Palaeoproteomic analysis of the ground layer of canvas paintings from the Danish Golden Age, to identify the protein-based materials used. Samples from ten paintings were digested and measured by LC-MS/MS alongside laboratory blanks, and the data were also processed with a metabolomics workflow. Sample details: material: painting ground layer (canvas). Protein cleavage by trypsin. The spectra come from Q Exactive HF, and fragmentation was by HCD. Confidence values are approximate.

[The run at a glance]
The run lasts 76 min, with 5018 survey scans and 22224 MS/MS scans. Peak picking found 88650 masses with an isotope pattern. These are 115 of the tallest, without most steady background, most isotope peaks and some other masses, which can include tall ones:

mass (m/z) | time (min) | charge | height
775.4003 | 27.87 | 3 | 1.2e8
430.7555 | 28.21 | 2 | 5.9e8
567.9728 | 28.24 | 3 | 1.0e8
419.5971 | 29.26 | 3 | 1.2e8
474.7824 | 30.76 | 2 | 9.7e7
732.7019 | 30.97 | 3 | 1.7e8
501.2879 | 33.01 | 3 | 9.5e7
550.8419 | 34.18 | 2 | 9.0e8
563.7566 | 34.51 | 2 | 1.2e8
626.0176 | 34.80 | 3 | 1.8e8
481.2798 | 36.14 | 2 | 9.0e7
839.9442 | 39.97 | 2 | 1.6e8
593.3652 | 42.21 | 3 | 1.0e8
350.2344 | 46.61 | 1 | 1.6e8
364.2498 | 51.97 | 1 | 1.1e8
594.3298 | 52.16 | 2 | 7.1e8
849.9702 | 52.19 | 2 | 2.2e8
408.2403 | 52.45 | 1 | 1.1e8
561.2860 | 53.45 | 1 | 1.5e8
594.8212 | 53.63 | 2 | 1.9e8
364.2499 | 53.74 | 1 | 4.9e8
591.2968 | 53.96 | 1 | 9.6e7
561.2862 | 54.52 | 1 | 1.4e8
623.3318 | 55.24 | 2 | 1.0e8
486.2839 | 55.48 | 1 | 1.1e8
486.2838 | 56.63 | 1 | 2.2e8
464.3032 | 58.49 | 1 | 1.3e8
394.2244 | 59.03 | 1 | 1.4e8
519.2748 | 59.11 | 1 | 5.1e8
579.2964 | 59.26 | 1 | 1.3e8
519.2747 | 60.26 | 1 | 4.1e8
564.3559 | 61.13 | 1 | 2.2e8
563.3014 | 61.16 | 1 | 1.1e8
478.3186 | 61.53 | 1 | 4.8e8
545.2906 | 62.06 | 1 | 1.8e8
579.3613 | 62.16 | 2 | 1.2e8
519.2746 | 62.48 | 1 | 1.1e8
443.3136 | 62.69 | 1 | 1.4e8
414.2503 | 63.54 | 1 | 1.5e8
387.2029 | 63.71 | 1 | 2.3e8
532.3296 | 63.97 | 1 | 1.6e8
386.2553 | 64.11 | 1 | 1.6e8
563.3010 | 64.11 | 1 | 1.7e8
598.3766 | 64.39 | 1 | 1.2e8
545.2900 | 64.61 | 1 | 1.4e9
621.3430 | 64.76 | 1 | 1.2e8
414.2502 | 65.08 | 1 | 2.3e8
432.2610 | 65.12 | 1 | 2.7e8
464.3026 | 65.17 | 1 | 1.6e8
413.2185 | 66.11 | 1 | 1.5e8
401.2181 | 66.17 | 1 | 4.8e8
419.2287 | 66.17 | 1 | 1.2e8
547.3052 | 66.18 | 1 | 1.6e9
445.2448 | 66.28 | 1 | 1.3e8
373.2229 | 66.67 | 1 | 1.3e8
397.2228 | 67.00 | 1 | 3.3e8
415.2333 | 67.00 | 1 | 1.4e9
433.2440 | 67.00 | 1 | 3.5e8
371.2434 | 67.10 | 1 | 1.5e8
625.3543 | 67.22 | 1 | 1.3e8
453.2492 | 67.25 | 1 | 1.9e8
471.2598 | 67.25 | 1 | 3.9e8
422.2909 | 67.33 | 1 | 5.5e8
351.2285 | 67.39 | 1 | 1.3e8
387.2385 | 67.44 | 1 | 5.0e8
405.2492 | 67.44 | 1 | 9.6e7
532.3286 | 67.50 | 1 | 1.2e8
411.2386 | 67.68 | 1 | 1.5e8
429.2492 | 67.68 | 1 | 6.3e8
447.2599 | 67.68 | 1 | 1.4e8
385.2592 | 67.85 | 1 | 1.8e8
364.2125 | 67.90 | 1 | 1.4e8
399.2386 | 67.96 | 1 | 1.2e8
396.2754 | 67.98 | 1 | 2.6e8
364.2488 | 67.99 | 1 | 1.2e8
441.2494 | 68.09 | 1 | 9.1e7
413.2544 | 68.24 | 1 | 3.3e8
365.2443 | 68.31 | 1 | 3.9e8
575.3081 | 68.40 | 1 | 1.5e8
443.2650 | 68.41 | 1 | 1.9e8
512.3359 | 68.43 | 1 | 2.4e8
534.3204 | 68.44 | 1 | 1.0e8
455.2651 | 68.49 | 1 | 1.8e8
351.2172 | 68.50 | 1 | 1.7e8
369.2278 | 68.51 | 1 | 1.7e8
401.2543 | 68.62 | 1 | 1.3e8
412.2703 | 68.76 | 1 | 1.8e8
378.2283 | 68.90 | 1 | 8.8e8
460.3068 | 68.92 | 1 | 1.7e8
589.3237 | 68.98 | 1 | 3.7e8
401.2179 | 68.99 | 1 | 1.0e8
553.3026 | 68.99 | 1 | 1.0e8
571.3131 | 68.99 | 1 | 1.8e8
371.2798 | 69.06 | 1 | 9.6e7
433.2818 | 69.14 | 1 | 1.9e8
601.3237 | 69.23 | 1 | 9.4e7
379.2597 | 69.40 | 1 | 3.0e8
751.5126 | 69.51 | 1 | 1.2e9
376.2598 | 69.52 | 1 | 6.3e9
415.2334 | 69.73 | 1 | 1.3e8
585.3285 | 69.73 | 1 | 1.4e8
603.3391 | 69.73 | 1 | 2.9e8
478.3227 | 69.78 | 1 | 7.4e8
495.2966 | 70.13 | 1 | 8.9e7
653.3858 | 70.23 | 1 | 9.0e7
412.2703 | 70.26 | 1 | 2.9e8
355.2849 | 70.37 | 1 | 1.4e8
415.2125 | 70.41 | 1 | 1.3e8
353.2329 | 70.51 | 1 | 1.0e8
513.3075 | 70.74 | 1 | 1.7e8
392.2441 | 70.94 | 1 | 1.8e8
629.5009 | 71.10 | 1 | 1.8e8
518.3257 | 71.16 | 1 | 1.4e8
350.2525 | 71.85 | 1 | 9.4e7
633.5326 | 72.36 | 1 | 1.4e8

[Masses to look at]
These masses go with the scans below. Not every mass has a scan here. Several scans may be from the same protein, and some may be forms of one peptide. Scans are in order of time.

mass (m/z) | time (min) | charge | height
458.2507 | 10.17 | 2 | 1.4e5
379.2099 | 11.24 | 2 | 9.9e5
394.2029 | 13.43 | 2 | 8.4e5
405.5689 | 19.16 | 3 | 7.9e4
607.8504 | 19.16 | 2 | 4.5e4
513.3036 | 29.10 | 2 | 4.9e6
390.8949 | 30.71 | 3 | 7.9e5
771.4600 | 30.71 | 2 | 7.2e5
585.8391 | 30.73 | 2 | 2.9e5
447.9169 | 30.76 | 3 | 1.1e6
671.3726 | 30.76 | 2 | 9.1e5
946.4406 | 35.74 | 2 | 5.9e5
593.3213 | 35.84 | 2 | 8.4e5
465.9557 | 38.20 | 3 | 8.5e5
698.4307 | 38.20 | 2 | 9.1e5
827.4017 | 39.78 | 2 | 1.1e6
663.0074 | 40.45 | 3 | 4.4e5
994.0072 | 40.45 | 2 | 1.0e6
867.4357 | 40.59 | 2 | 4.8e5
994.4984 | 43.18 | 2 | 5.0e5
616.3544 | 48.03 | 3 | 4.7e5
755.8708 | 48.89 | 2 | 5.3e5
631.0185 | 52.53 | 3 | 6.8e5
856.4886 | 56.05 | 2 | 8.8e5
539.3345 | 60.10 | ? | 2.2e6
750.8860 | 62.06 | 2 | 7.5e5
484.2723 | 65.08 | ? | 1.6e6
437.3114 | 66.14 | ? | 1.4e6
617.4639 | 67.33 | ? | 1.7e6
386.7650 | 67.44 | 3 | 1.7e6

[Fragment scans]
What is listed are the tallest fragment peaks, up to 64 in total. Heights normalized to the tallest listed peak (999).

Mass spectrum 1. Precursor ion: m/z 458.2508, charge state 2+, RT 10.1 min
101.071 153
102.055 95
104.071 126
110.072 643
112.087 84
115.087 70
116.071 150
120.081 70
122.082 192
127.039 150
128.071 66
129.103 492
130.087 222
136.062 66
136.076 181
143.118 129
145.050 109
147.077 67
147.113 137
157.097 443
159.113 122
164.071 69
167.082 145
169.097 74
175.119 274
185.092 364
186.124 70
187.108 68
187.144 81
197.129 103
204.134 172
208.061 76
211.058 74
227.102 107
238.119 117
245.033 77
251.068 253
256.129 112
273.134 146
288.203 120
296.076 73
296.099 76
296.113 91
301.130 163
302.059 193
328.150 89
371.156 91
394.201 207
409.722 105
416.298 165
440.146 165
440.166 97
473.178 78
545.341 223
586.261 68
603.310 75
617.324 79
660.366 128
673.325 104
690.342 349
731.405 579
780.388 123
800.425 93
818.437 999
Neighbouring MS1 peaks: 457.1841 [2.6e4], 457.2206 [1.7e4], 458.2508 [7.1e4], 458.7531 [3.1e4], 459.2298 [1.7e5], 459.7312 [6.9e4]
Hits:
1. PSADELRK (99%)
Peak assignments: 818.44 = y7; 731.41 = y6; 129.10 = y1-H2O; 157.10 = a2; 185.09 = b2; 545.34 = y4; 130.09 = y1-NH3; 416.30 = y3; 167.08 = b2-H2O; 147.11 = y1; 660.37 = y5; 238.12 = b3-H2O; 256.13 = b3; 409.72 = y7^2+; 102.06 = Imm-E; 800.43 = y7-H2O; 371.16 = b4; 112.09 = Imm-R-NH3

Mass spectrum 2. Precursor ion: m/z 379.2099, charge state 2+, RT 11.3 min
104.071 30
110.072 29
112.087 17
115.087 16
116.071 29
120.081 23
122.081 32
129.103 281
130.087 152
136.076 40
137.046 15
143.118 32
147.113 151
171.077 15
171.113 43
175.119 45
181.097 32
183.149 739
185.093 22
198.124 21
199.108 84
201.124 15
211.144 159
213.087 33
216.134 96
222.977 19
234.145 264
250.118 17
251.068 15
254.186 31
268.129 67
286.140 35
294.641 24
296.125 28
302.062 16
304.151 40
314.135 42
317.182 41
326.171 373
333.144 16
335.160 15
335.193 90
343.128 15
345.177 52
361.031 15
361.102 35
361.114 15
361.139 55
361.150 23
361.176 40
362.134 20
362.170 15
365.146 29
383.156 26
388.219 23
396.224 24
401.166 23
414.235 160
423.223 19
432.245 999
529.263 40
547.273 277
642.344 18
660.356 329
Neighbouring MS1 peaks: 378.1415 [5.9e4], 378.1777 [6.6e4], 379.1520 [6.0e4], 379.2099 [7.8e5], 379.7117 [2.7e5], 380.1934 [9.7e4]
Hits:
1. PLDPTSK (99%)
Peak assignments: 432.25 = y4; 183.15 = a2; 326.17 = b3; 660.36 = y6; 129.10 = y1-H2O; 547.27 = y5; 234.15 = y2; 414.24 = y4-H2O; 211.14 = b2; 130.09 = y1-NH3; 147.11 = y1; 216.13 = y2-H2O; 335.19 = y3; 199.11 = int. PT; 268.13 = int. PTS-H2O; 171.11 = int. PT-CO; 314.14 = int. DPT; 317.18 = y3-H2O; 529.26 = y5-H2O; 286.14 = int. PTS; 213.09 = int. DP; 181.10 = int. PT-H2O; 296.13 = int. DPT-H2O; 401.17 = int. DPTS; 185.09 = int. DP-CO; 423.22 = b4; 642.34 = y6-H2O

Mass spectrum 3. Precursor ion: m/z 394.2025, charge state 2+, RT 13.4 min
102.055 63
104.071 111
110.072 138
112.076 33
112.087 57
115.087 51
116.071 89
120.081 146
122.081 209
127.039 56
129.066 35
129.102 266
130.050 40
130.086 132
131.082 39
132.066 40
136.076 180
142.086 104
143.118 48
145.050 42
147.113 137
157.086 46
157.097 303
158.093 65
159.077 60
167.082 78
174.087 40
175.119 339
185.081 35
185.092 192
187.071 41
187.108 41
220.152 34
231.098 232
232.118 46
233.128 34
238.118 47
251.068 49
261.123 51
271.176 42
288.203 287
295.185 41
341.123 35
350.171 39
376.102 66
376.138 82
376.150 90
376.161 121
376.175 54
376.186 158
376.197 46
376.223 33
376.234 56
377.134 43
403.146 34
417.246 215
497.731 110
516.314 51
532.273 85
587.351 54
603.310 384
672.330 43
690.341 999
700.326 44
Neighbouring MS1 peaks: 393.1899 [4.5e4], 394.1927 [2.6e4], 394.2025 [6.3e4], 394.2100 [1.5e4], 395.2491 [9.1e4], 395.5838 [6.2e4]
Compared with scan 1, the neutral mass is about 128.10 Da lighter. The peaks in common include scan 1's b2. Shifted by that mass: that scan's y3 to 288.20 (y2 here), y4 to 417.25 (y3 here), y5 to 532.27 (y4 here), y6 to 603.31 (y5 here), y7 to 690.34 (y6 here).
Hits:
1. PSADELR (99%)
Peak assignments: 690.34 = y6; 603.31 = y5; 175.12 = y1; 157.10 = a2; 288.20 = y2; 417.25 = y3; 185.09 = b2; 532.27 = y4; 167.08 = b2-H2O; 158.09 = y1-NH3; 102.06 = Imm-E; 159.08 = int. SA; 112.09 = Imm-R-NH3; 238.12 = b3-H2O; 672.33 = y6-H2O; 271.18 = y2-NH3; 187.07 = int. AD; 131.08 = int. SA-CO; 403.15 = int. SADE

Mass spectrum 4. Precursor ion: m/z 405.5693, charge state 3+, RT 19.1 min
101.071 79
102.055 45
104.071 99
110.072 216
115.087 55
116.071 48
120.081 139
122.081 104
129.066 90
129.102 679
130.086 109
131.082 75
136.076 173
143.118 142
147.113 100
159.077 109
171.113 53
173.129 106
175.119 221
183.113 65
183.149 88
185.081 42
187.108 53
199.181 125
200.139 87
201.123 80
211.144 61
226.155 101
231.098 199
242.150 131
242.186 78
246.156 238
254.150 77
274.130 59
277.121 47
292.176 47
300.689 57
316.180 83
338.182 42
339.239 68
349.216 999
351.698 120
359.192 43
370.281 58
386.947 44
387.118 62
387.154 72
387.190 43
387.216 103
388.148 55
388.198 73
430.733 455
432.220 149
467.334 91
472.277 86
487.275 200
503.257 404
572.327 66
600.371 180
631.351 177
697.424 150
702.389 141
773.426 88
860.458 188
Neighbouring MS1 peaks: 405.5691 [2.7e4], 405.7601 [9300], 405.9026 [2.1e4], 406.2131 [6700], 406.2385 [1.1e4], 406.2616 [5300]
Hits:
1. AGIISAAKAGEAR (99%)
Peak assignments: 430.73 = y9^2+; 503.26 = y5; 246.16 = y2; 175.12 = y1; 487.28 = y10^2+; 860.46 = y9; 631.35 = y6; 432.22 = y4; 702.39 = y7; 242.15 = b3; 351.70 = y7^2+; 387.22 = y8^2+; 129.07 = b2; 773.43 = y8; 316.18 = y6^2+; 101.07 = a2; 572.33 = y12^2+; 102.06 = Imm-E

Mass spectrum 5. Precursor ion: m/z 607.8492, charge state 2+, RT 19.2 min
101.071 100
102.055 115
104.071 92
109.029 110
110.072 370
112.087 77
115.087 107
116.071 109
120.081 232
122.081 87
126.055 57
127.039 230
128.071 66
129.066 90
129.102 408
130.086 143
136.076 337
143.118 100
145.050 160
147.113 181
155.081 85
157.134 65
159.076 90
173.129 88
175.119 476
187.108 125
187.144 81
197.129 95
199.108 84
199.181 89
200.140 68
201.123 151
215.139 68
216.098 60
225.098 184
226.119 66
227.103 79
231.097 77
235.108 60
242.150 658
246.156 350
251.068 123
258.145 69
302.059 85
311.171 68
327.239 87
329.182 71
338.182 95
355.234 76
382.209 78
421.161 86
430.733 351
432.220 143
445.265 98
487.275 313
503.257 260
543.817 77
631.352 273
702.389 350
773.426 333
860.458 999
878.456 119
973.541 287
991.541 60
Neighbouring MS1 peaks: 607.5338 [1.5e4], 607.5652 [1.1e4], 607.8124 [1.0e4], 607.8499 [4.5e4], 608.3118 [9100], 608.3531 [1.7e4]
Same neutral mass as scan 4, in a different charge state and at about the same time. Recurring here: scan 4's y4, y5, y6, y7, y8, y9, y9^2+ and y10^2+.
Hits:
1. AGIISAAKAGEAR (99%)
Peak assignments: 860.46 = y9; 242.15 = b3; 175.12 = y1; 430.73 = y9^2+; 702.39 = y7; 246.16 = y2; 773.43 = y8; 487.28 = y10^2+; 973.54 = y10; 631.35 = y6; 503.26 = y5; 201.12 = int. IS; 432.22 = y4; 102.06 = Imm-E; 101.07 = a2; 129.07 = b2; 159.08 = int. SA; 173.13 = int. IS-CO; 327.24 = a4; 112.09 = Imm-R-NH3; 543.82 = y11^2+; 355.23 = b4; 200.14 = int. AK

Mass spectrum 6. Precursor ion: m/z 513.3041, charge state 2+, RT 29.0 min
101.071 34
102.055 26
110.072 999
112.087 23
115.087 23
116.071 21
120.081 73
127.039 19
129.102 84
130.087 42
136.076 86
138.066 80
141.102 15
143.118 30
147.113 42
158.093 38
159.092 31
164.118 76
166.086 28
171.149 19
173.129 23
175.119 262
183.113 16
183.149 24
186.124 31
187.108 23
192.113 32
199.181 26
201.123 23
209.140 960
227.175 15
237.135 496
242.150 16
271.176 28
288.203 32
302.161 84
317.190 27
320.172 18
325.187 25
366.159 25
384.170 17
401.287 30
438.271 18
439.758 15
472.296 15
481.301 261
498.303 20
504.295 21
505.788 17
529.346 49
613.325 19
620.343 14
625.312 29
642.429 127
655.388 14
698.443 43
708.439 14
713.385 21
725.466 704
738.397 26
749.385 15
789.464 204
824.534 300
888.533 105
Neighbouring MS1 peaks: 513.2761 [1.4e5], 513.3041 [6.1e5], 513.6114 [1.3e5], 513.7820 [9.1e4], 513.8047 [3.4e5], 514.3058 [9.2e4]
Hits:
1. HVM[Oxidation]LQLLR (99%)
Peak assignments: 110.07 = Imm-H; 209.14 = a2; 725.47 = y6-CH4SO; 237.14 = b2; 824.53 = y7-CH4SO; 175.12 = y1; 481.30 = p-CH4SO^2+; 789.46 = y6; 642.43 = y5; 888.53 = y7; 529.35 = y4; 158.09 = y1-NH3; 101.07 = Imm-Q; 288.20 = y2; 401.29 = y3; 625.31 = b5; 271.18 = y2-NH3; 738.40 = b6; 199.18 = int. LL-CO; 366.16 = b3-H2O; 112.09 = Imm-R-NH3; 504.30 = p-H2O^2+; 320.17 = b3-CH4SO; 384.17 = b3; 242.15 = int. LQ; 227.18 = int. LL

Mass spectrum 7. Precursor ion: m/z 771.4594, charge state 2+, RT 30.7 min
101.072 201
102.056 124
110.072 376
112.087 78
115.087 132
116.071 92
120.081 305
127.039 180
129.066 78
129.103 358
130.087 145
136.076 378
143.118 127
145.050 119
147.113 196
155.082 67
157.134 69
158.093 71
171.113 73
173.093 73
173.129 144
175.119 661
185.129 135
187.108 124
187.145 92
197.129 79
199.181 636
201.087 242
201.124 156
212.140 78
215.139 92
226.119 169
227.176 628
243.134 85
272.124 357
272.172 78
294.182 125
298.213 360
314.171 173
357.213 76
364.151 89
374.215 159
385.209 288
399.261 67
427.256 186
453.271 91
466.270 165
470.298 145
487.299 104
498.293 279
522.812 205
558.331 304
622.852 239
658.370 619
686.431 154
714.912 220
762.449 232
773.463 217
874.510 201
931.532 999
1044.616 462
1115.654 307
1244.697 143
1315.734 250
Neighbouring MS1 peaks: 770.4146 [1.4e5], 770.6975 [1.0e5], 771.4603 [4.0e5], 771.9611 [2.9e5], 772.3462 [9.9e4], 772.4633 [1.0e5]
Hits: unidentified

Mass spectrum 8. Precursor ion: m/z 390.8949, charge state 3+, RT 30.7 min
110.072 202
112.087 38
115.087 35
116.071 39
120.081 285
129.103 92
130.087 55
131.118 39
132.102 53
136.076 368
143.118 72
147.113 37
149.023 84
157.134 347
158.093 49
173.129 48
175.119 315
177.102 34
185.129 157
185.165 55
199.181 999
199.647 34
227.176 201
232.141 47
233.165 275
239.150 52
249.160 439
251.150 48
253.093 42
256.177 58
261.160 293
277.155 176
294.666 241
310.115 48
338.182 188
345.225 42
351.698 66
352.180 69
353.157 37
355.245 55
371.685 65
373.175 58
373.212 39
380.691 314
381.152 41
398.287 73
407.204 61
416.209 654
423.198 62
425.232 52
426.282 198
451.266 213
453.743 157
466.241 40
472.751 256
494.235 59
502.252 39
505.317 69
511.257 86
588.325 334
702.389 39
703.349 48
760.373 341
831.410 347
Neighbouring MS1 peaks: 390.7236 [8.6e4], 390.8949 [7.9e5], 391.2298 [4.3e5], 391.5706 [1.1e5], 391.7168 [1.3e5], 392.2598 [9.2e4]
Hits:
1. LILAGDHLYR (99%)
Peak assignments: 199.18 = a2; 416.21 = y7^2+; 249.16 = int. LY-CO; 136.08 = Imm-Y; 831.41 = y7; 157.13 = int. LA-CO; 760.37 = y6; 588.33 = y4; 175.12 = y1; 380.69 = y6^2+; 472.75 = y8^2+; 294.67 = y4^2+; 451.27 = y3; 110.07 = Imm-H; 227.18 = b2; 338.18 = y2; 277.16 = int. LY; 185.13 = int. LA; 352.18 = y5^2+; 351.70 = b7-H2O^2+; 371.69 = y6-H2O^2+; 423.20 = int. GDHL; 407.20 = y7-H2O^2+; 158.09 = y1-NH3; 310.12 = int. GDH; 703.35 = y5; 251.15 = int. HL; 253.09 = int. DH; 381.15 = int. AGDH; 702.39 = b7-H2O; 112.09 = Imm-R-NH3

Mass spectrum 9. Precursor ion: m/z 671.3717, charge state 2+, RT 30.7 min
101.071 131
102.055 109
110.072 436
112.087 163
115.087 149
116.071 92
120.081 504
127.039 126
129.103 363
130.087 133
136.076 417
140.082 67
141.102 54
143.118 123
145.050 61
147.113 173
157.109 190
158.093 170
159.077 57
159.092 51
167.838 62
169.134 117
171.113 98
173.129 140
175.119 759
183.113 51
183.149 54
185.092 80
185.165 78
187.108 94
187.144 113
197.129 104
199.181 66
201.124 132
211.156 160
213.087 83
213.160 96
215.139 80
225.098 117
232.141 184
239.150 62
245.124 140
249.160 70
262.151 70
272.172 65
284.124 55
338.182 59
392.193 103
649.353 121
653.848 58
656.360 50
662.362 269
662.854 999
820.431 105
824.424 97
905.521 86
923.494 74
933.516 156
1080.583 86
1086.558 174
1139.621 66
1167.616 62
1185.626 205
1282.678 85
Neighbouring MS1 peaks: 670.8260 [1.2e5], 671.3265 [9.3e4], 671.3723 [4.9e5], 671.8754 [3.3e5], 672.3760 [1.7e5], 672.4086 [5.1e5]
Hits:
1. RVYVTNSLFSR (99%)
Peak assignments: 662.85 = p-NH3^2+; 175.12 = y1; 120.08 = Imm-F; 136.08 = Imm-Y; 662.36 = p-H2O^2+; 1185.63 = y10; 157.11 = y1-H2O; 1086.56 = y9; 158.09 = y1-NH3; 112.09 = Imm-R-NH3; 933.52 = b8; 245.12 = y2-NH3; 173.13 = int. VT-CO; 201.12 = int. VT; 820.43 = b7; 392.19 = y3-NH3; 824.42 = y7; 1080.58 = b9; 905.52 = a8; 923.49 = y8; 262.15 = y2; 1139.62 = a10; 239.15 = b2-NH3; 1167.62 = b10; 183.11 = int. VT-H2O

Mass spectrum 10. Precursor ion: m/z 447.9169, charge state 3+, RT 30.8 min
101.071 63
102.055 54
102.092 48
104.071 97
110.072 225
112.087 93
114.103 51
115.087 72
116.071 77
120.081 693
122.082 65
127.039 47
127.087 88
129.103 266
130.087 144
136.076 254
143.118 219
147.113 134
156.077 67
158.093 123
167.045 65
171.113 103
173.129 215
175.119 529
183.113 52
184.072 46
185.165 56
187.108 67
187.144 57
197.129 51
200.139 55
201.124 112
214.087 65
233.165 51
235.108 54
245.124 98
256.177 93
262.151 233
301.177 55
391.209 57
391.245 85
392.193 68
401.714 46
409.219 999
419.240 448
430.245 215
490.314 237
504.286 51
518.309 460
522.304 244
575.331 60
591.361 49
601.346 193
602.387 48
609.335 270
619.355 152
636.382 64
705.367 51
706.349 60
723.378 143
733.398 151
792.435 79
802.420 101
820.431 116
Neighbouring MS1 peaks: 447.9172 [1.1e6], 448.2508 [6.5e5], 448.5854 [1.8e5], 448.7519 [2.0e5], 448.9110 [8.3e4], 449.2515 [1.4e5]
Same neutral mass as scan 9, at another charge and at about the same time. The peaks in common include scan 9's b7, y1 and y2.
Hits:
1. RVYVTNSLFSR (99%)
Peak assignments: 409.22 = y3; 120.08 = b2-NH3^2+; 175.12 = y1; 518.31 = b4; 419.24 = b3; 609.34 = y5; 136.08 = Imm-Y; 522.30 = y4; 490.31 = a4; 262.15 = y2; 173.13 = int. VT-CO; 601.35 = b5-H2O; 619.36 = b5; 733.40 = b6; 723.38 = y6; 158.09 = y1-NH3; 820.43 = b7; 201.12 = int. VT; 802.42 = b7-H2O; 245.12 = y2-NH3; 256.18 = b2; 112.09 = Imm-R-NH3; 391.25 = a3; 792.44 = a7; 392.19 = y3-NH3; 706.35 = y6-NH3; 391.21 = y3-H2O; 301.18 = b5-H2O^2+; 235.11 = int. FS; 183.11 = int. VT-H2O; 705.37 = y6-H2O; 591.36 = a5; 401.71 = b7-H2O^2+

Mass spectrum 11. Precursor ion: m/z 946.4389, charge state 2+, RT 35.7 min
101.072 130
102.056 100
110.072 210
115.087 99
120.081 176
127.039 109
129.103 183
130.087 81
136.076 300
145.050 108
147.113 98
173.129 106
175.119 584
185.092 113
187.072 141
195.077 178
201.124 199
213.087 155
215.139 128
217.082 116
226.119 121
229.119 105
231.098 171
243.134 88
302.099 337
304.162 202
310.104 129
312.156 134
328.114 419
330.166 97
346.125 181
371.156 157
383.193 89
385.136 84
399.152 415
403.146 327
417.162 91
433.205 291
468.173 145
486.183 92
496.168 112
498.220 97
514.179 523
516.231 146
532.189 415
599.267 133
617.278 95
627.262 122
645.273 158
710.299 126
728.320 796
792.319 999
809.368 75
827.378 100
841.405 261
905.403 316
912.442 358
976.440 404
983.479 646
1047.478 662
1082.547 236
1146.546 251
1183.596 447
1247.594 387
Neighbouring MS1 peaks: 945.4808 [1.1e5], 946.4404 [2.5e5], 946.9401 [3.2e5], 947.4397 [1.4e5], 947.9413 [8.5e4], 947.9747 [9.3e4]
Hits:
1. ETDADITVAALPM[Oxidation]DEER (99%)
Peak assignments: 792.32 = y6; 728.32 = y6-CH4SO; 1047.48 = y9; 983.48 = y9-CH4SO; 175.12 = y1; 514.18 = b5-H2O; 1183.60 = y11-CH4SO; 328.11 = b3-H2O; 532.19 = b5; 399.15 = b4-H2O; 976.44 = y8; 1247.59 = y11; 912.44 = y8-CH4SO; 302.10 = int. DAD; 403.15 = int. TDAD; 905.40 = y7; 433.21 = y3; 841.41 = y7-CH4SO; 1146.55 = y10; 1082.55 = y10-CH4SO; 304.16 = y2; 201.12 = int. TV; 346.13 = b3; 231.10 = b2; 645.27 = b6; 213.09 = b2-H2O; 187.07 = int. DA; 312.16 = int. DIT-H2O; 215.14 = int. IT; 627.26 = b6-H2O; 217.08 = int. TD; 173.13 = int. TV-CO; 229.12 = int. DI; 827.38 = b8-H2O; 102.06 = a1; 330.17 = int. DIT; 617.28 = a6; 417.16 = b4

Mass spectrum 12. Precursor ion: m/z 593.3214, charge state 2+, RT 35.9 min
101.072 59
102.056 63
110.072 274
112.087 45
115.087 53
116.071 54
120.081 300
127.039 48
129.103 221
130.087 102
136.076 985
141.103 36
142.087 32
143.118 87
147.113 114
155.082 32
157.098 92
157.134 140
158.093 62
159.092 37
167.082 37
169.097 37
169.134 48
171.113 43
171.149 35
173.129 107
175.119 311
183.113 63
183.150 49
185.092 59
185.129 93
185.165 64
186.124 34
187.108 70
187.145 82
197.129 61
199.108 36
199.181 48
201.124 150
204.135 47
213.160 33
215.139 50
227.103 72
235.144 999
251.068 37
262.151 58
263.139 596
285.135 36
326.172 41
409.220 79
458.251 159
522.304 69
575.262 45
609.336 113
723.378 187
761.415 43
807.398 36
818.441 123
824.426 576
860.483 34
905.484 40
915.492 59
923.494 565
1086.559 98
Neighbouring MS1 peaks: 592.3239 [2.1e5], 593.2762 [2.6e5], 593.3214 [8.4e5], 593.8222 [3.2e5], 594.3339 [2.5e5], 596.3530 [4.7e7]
Compared with scan 9, this peptide measures about 156.10 Da lighter. Recurring here: that scan's y1, y2, y7, y8 and y9.
Hits:
1. VYVTNSLFSR (99%)
Peak assignments: 235.14 = a2; 136.08 = Imm-Y; 263.14 = b2; 824.43 = y7; 923.49 = y8; 175.12 = y1; 120.08 = Imm-F; 723.38 = y6; 201.12 = int. VT; 609.34 = y5; 173.13 = int. VT-CO; 1086.56 = y9; 409.22 = y3; 522.30 = y4; 183.11 = int. VT-H2O; 158.09 = y1-NH3; 262.15 = y2; 112.09 = Imm-R-NH3; 905.48 = y8-H2O; 807.40 = y7-NH3

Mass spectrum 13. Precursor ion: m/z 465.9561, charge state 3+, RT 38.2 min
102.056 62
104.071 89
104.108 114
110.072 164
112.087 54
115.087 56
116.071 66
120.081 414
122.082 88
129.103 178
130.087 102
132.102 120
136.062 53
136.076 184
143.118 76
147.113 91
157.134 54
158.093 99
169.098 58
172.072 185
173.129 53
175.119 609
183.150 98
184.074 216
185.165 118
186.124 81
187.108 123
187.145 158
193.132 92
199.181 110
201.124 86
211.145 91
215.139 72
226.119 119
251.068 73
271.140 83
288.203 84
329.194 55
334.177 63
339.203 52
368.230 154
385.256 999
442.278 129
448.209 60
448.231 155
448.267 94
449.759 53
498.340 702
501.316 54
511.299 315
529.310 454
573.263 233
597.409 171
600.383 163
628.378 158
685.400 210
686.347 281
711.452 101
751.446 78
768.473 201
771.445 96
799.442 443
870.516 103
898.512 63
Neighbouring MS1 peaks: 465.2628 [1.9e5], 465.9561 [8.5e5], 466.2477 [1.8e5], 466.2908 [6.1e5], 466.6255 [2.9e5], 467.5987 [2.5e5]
Hits:
1. RATLSVGNVLPLR (99%)
Peak assignments: 385.26 = y3; 498.34 = y4; 175.12 = y1; 529.31 = b5; 799.44 = b8; 511.30 = b5-H2O; 685.40 = b7; 768.47 = y7; 172.07 = int. GN; 597.41 = y5; 600.38 = a6; 187.15 = int. TL-CO; 628.38 = b6; 368.23 = y3-NH3; 442.28 = b4; 187.11 = int. SV; 870.52 = a9; 711.45 = y6; 158.09 = y1-NH3; 183.15 = int. LP-CO; 771.45 = a8; 193.13 = y3^2+; 211.15 = int. LP; 201.12 = int. LS; 288.20 = y2; 271.14 = int. VGN; 751.45 = y7-NH3; 215.14 = int. TL; 898.51 = b9; 169.10 = int. SV-H2O; 329.19 = b3; 501.32 = a5; 112.09 = Imm-R-NH3; 173.13 = int. LS-CO; 449.76 = b9^2+

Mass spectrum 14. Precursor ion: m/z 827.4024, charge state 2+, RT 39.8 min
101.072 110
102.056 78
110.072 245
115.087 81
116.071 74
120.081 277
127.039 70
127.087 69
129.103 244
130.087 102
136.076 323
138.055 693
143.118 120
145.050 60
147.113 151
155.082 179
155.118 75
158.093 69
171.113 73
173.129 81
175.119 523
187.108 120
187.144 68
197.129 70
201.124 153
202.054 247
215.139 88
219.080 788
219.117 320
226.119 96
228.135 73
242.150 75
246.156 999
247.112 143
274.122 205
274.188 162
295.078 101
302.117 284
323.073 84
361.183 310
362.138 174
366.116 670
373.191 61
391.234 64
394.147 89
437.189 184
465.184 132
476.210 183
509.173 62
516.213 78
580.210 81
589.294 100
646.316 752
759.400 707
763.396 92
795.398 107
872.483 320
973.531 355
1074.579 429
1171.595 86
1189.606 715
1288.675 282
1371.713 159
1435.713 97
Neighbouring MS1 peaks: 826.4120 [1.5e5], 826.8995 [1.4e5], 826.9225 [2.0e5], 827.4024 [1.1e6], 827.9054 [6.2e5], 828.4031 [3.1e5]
Hits:
1. AM[Oxidation]M[Oxidation]VDTTILGLDDAR (99%)
Peak assignments: 246.16 = y2; 219.08 = b2; 646.32 = y6; 1189.61 = y11; 759.40 = y7; 366.12 = b3; 175.12 = y1; 1074.58 = y10; 973.53 = y9; 872.48 = y8; 219.12 = int. M[Oxidation]V-CO; 361.18 = y3; 302.12 = b3-CH4SO; 1288.68 = y12; 437.19 = a4; 476.21 = y4; 155.08 = b2-CH4SO; 362.14 = int. M[Oxidation]VD; 1371.71 = y13-CH4SO; 247.11 = int. M[Oxidation]V; 465.18 = b4; 143.12 = int. LG-CO; 795.40 = p-CH4SO^2+; 295.08 = int. M[Oxidation]M[Oxidation]; 589.29 = y5; 1435.71 = y13; 394.15 = int. M[Oxidation]M[Oxidation]V; 215.14 = int. TI; 1171.60 = y11-H2O; 580.21 = b5; 516.21 = b5-CH4SO; 171.11 = int. LG; 197.13 = int. TI-H2O; 158.09 = y1-NH3; 187.14 = int. TI-CO; 509.17 = int. M[Oxidation]M[Oxidation]VD

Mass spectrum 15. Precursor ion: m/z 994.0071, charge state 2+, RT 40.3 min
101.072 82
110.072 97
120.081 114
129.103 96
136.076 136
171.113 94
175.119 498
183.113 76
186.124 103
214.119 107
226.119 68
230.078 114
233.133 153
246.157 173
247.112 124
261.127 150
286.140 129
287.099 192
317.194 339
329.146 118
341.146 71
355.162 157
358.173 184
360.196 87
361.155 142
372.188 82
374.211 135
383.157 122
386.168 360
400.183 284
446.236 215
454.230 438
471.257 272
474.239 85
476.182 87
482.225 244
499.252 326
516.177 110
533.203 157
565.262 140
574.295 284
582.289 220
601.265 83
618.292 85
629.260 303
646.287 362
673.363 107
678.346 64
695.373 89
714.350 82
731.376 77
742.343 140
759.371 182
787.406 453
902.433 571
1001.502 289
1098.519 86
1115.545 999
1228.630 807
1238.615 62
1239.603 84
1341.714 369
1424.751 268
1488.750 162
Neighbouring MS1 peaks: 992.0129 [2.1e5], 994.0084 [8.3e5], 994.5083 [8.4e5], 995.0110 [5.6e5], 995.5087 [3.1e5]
Hits:
1. IGDNVM[Oxidation]IINVDNVQEAAR (99%)
Peak assignments: 1115.55 = y10; 1228.63 = y11; 902.43 = y8; 175.12 = y1; 787.41 = y7; 1341.71 = y12; 646.29 = b6; 386.17 = int. GDNV; 317.19 = y3; 499.25 = b5; 629.26 = b6-NH3; 1001.50 = y9; 400.18 = b4; 574.30 = y5; 471.26 = a5; 1424.75 = y13-CH4SO; 482.23 = b5-NH3; 582.29 = b6-CH4SO; 446.24 = y4; 287.10 = int. GDN; 759.37 = b7; 246.16 = y2; 1488.75 = y13; 233.13 = int. M[Oxidation]I-CO; 261.13 = int. M[Oxidation]I; 361.16 = int. NVM[Oxidation]; 742.34 = b7-NH3; 374.21 = int. M[Oxidation]II; 286.14 = b3; 247.11 = int. VM[Oxidation]; 383.16 = b4-NH3; 329.15 = int. DNV; 230.08 = int. DN; 214.12 = int. NV; 673.36 = y6; 186.12 = int. NV-CO; 171.11 = b2; 695.37 = b7-CH4SO; 360.20 = int. VM[Oxidation]I; 476.18 = int. DNVM[Oxidation]; 1098.52 = y10-NH3; 474.24 = int. NVM[Oxidation]I; 618.29 = a6; 101.07 = Imm-Q; 372.19 = a4; 731.38 = a7

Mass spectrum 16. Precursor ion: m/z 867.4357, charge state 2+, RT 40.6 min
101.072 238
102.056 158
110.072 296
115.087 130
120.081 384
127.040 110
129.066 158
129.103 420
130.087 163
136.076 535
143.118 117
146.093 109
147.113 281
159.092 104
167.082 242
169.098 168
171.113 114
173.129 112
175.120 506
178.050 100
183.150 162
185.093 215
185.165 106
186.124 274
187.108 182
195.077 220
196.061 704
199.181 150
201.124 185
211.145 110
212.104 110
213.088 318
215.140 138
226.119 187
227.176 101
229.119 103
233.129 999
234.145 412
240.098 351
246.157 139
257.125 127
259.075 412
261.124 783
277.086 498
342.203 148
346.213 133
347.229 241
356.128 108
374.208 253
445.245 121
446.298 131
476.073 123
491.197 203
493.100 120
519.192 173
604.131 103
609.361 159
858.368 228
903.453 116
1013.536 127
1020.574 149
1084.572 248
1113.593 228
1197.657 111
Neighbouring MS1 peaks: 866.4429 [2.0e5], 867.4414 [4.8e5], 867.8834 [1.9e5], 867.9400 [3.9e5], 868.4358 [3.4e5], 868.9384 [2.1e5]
Hits:
1. EM[Oxidation]PYIASM[Oxidation]GIYVISK (99%)
Peak assignments: 136.08 = Imm-Y; 277.09 = b2; 129.10 = y1-H2O; 234.15 = y2; 259.08 = b2-H2O; 213.09 = b2-CH4SO; 147.11 = y1; 374.21 = int. PYI; 1084.57 = y10; 347.23 = y3; 519.19 = b4-H2O; 130.09 = y1-NH3; 609.36 = y5; 102.06 = a1; 1020.57 = y10-CH4SO; 446.30 = y4; 1013.54 = y9; 445.25 = int. PYIA; 1197.66 = y11; 356.13 = b3-H2O

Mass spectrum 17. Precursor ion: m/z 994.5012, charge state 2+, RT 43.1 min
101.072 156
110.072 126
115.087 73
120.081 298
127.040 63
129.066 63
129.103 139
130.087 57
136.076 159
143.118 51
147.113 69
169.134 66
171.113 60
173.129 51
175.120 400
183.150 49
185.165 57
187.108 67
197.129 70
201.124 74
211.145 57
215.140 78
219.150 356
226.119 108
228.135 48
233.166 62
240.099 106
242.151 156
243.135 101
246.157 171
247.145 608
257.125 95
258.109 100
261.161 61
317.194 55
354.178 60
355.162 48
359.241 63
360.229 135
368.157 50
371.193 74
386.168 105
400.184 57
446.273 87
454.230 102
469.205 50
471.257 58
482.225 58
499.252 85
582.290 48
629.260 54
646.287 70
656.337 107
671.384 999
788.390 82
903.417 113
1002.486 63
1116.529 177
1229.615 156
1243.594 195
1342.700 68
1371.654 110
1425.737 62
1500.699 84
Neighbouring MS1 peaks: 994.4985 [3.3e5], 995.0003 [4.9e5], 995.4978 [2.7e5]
Compared with scan 15, this peptide measures about 0.99 Da heavier. The peaks in common include scan 15's b2, b4, b5, b6, y1, y2 and y3. Moved by the same mass: that scan's y7 to 788.39, y8 to 903.42, y9 to 1002.49, y10 to 1116.53, y11 to 1229.62.
Hits:
1. IGDNVM[Oxidation]IINVDN[Deamidated]VQEAAR (65%)
2. IGDNVM[Oxidation]IINVDNVQ[Deamidated]EAAR (30%)
The site of the modification is ambiguous.
Peak assignments, assuming the first: 175.12 = y1; 1116.53 = y10; 246.16 = y2; 101.07 = Imm-Q; 1229.62 = y11; 903.42 = y8; 656.34 = y6-NH3; 386.17 = int. GDNV; 499.25 = b5; 788.39 = y7; 646.29 = b6; 1342.70 = y12; 1002.49 = y9; 1425.74 = y13-CH4SO; 171.11 = b2; 471.26 = a5; 482.23 = b5-NH3; 400.18 = b4; 317.19 = y3; 629.26 = b6-NH3; 143.12 = a2; 582.29 = b6-CH4SO

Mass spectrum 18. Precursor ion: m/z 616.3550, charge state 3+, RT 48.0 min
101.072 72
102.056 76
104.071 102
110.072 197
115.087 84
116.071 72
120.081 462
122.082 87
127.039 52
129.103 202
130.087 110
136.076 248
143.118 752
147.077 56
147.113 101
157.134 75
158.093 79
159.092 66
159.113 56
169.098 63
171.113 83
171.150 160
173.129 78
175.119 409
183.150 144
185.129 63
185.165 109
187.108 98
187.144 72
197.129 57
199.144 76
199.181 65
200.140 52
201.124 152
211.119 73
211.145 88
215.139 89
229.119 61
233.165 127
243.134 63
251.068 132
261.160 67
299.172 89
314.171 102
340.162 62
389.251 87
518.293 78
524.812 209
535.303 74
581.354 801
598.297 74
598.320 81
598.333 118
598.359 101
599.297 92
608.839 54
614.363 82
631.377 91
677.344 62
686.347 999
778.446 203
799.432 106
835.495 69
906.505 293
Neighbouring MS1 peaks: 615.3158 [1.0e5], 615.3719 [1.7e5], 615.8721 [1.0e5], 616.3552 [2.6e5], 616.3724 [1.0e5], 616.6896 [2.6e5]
Hits:
1. AREITDIK[Methyl]QFLELTR (90%)
Peak assignments: 686.35 = b6; 581.35 = y9^2+; 120.08 = Imm-F; 175.12 = y1; 906.51 = y7; 524.81 = y8^2+; 778.45 = y6; 201.12 = int. DI-CO; 233.17 = int. FL-CO; 799.43 = b7; 631.38 = y5; 215.14 = int. IT; 389.25 = y3; 158.09 = y1-NH3; 518.29 = y4; 102.06 = Imm-E; 535.30 = b9^2+; 211.12 = b2-NH3; 187.14 = int. IT-CO; 101.07 = Imm-Q; 261.16 = int. FL; 243.13 = int. EI; 340.16 = b3-NH3; 229.12 = int. DI; 197.13 = int. IT-H2O; 608.84 = b10^2+

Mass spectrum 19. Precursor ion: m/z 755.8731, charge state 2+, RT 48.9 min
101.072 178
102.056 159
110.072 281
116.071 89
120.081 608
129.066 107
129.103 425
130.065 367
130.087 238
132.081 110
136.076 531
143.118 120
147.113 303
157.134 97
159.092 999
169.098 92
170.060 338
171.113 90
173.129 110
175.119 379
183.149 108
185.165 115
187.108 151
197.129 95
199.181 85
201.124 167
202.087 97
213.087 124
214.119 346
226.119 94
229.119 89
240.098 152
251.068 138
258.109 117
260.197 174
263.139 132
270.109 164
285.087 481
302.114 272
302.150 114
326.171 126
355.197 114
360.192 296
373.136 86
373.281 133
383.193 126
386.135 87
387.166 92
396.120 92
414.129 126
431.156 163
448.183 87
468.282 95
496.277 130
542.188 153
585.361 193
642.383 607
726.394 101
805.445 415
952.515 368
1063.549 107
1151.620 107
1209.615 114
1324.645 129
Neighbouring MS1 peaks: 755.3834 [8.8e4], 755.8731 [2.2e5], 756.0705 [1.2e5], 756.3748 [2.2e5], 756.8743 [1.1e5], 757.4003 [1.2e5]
Hits:
1. WDEQFYGPDLLK (99%)
Peak assignments: 159.09 = Imm-W; 120.08 = Imm-F; 642.38 = y6; 136.08 = Imm-Y; 129.10 = y1-H2O; 805.45 = y7; 952.52 = y8; 147.11 = y1; 302.11 = b2; 130.09 = y1-NH3; 585.36 = y5; 101.07 = Imm-Q; 260.20 = y2; 201.12 = int. DL-CO; 270.11 = int. GPD; 431.16 = b3; 102.06 = Imm-E; 542.19 = b4-NH3; 240.10 = int. EQ-H2O; 373.28 = y3; 1324.65 = y11; 383.19 = int. GPDL; 326.17 = int. PDL; 213.09 = int. PD; 258.11 = int. EQ; 1209.62 = y10; 1063.55 = y9-NH3; 229.12 = int. DL; 373.14 = int. DEQ

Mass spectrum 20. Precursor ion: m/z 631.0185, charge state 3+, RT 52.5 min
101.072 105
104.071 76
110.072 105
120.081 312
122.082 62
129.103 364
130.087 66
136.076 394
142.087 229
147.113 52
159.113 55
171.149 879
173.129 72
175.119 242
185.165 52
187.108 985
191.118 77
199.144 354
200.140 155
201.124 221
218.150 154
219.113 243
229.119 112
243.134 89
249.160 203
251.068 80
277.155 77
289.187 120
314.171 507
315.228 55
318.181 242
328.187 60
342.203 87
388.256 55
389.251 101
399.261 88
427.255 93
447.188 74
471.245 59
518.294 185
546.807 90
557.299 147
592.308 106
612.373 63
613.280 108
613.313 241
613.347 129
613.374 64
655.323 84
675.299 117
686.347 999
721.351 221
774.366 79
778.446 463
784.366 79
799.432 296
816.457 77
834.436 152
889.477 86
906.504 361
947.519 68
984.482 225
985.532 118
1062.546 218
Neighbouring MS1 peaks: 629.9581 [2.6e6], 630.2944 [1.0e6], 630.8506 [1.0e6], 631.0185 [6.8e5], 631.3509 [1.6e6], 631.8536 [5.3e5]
Relative to scan 18, this peptide measures about 43.99 Da heavier. Recurring here: scan 18's b6, b7, y1, y3, y4, y6 and y7. Shifted by that mass, divided by the ion's charge: that scan's b9^2+ to 557.30, y8^2+ to 546.81.
Hits:
1. AREITDIK[Carboxymethyl]QFLELTR (75%)
2. another sequence or form (25%)
Peak assignments: 686.35 = b6; 778.45 = y6; 906.50 = y7; 120.08 = Imm-F; 799.43 = b7; 175.12 = y1; 518.29 = y4; 557.30 = b9^2+; 985.53 = b8; 101.07 = Imm-Q; 389.25 = y3; 546.81 = y8^2+; 889.48 = y7-NH3; 277.16 = b5-H2O^2+

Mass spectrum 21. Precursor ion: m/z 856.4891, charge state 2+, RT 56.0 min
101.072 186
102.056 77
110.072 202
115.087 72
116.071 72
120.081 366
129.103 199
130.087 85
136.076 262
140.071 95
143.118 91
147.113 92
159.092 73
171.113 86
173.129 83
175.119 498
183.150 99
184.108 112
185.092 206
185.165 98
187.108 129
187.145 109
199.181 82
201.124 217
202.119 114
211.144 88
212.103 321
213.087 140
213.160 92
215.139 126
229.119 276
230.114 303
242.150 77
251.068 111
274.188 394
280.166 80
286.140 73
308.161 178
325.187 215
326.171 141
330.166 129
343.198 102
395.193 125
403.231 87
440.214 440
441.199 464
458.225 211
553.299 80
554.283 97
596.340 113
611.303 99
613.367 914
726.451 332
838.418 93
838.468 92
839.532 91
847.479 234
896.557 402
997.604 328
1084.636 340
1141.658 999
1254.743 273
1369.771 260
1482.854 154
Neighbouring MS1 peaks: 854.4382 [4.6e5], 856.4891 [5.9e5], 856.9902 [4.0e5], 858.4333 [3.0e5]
Hits:
1. QTLDLGSTGLLPLEVR (99%)
Peak assignments: 1141.66 = y11; 613.37 = y5; 175.12 = y1; 441.20 = b4-NH3; 440.21 = b4-H2O; 896.56 = y8; 274.19 = y2; 1084.64 = y10; 726.45 = y6; 997.60 = y9; 212.10 = b2-H2O; 230.11 = b2; 229.12 = int. LD; 1254.74 = y12; 1369.77 = y13; 847.48 = p-H2O^2+; 201.12 = int. LD-CO; 325.19 = b3-H2O; 458.23 = b4; 101.07 = a1; 1482.85 = y14; 326.17 = b3-NH3; 213.09 = b2-NH3; 330.17 = int. TLD; 215.14 = int. TL; 202.12 = a2; 596.34 = y5-NH3; 187.15 = int. TL-CO; 343.20 = b3; 611.30 = b6-NH3; 183.15 = int. LP-CO; 554.28 = b5-NH3; 143.12 = int. LG-CO; 839.53 = y7; 211.14 = int. LP; 403.23 = y3; 171.11 = int. LG; 553.30 = b5-H2O; 102.06 = Imm-E; 286.14 = int. DLG

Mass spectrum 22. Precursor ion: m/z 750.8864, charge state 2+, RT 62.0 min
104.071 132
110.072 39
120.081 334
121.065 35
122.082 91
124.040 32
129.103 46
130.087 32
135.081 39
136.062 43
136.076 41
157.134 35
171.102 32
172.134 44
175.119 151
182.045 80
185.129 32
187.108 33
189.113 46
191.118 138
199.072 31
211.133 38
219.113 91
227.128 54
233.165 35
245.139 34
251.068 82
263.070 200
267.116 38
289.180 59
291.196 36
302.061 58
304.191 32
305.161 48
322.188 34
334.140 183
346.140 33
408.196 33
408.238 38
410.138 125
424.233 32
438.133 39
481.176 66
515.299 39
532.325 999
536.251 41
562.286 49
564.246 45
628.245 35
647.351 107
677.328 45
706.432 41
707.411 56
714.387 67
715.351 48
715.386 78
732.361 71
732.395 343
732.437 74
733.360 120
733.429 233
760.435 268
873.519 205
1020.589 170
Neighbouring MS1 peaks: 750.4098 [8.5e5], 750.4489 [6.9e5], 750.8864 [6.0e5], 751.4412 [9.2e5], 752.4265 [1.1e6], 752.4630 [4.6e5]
Hits:
1. AFN[Deamidated]M[Oxidation]FILDPIFR (99%)
Peak assignments: 532.33 = y4; 120.08 = Imm-F; 760.44 = y6; 873.52 = y7; 263.07 = int. N[Deamidated]M[Oxidation]; 334.14 = b3; 1020.59 = y8; 175.12 = y1; 191.12 = a2; 410.14 = int. FN[Deamidated]M[Oxidation]; 647.35 = y5; 219.11 = b2; 481.18 = b4; 305.16 = y2-NH3; 564.25 = b5-CH4SO; 677.33 = b6-CH4SO; 515.30 = y4-NH3; 628.25 = b5; 322.19 = y2; 408.20 = int. M[Oxidation]FI

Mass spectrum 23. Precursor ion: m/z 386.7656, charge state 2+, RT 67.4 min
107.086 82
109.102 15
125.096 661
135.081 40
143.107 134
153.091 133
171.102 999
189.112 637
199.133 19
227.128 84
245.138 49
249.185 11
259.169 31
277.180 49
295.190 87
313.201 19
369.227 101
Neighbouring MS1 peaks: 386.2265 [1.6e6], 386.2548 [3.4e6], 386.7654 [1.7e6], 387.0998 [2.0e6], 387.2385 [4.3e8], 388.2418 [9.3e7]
Hits: no reliable match

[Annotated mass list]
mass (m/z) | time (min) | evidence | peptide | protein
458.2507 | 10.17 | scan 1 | PSADELRK | SSB1 (or a close relative)
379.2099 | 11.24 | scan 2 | PLDPTSK | EFT1
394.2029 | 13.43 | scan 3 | PSADELR | SSB1 (or a close relative)
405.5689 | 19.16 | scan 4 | AGIISAAKAGEAR | EFT1
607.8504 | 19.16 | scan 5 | AGIISAAKAGEAR | EFT1
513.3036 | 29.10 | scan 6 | HVM[Oxidation]LQLLR | AGP-S (or a close relative)
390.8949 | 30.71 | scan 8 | LILAGDHLYR | AGP-S (or a close relative)
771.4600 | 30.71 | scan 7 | not assigned | -
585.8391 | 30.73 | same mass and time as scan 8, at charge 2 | LILAGDHLYR | AGP-S (or a close relative)
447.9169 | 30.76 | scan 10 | RVYVTNSLFSR | Methanethiol oxidase (A0A9R1FPZ8)
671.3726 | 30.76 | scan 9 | RVYVTNSLFSR | Methanethiol oxidase (A0A9R1FPZ8)
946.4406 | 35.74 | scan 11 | ETDADITVAALPM[Oxidation]DEER | AGP-S (or a close relative)
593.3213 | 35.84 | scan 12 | VYVTNSLFSR | Methanethiol oxidase (A0A9R1FPZ8)
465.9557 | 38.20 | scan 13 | RATLSVGNVLPLR | Ribosomal protein L2 C-terminal domain-containing protein (A0A9R1GT35)
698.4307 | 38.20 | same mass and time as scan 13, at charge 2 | RATLSVGNVLPLR | Ribosomal protein L2 C-terminal domain-containing protein (A0A9R1GT35)
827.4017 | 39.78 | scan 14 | AM[Oxidation]M[Oxidation]VDTTILGLDDAR | AGP-S
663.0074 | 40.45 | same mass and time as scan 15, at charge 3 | IGDNVM[Oxidation]IINVDNVQEAAR | AGP-S (or a close relative)
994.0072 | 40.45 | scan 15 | IGDNVM[Oxidation]IINVDNVQEAAR | AGP-S (or a close relative)
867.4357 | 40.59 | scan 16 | EM[Oxidation]PYIASM[Oxidation]GIYVISK | AGP-S (or a close relative)
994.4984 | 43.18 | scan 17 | IGDNVM[Oxidation]IINVDN[Deamidated]VQEAAR (site uncertain) | AGP-S (or a close relative)
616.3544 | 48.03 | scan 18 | AREITDIK[Methyl]QFLELTR | RPL38
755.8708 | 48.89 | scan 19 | WDEQFYGPDLLK | Methanethiol oxidase (A0A9R1FPZ8)
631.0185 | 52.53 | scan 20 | AREITDIK[Carboxymethyl]QFLELTR (uncertain) | RPL38, if the peptide is right
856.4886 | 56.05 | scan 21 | QTLDLGSTGLLPLEVR | Methanethiol oxidase (A0A9R1FPZ8)
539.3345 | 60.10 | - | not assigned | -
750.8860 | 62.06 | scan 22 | AFN[Deamidated]M[Oxidation]FILDPIFR | EFT1
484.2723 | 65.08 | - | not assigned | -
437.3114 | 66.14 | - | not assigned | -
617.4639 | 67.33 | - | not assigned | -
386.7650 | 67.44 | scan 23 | not assigned | -

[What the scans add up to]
- Scans 1 and 3: 2 peptides of Ribosome-associated molecular chaperone SSB1 (SSB1, P11484, Saccharomyces cerevisiae). These scans cover residues 590-597 of its 613 residues. Each could also come from a close relative.
- Scans 2, 4, 5 and 22: 3 peptides of Elongation factor 2 (EFT1, P32324, Saccharomyces cerevisiae). These scans cover residues 43-55, 272-283 and 808-814 of its 842 residues.
- Scans 6, 8, 11, 14, 15, 16 and 17: 6 peptides of Glucose-1-phosphate adenylyltransferase small subunit, chloroplastic/amyloplastic (AGP-S, P30523, Triticum aestivum). These scans cover residues 162-171, 183-199, 228-242, 245-267 and 430-447 of its 473 residues. 5 of the peptides could also come from a close relative.
- Scans 9, 10, 12, 19 and 21: 4 peptides of Methanethiol oxidase (LOC123071957, A0A9R1FPZ8, Triticum aestivum). These scans cover residues 260-275 and 419-441 of its 494 residues.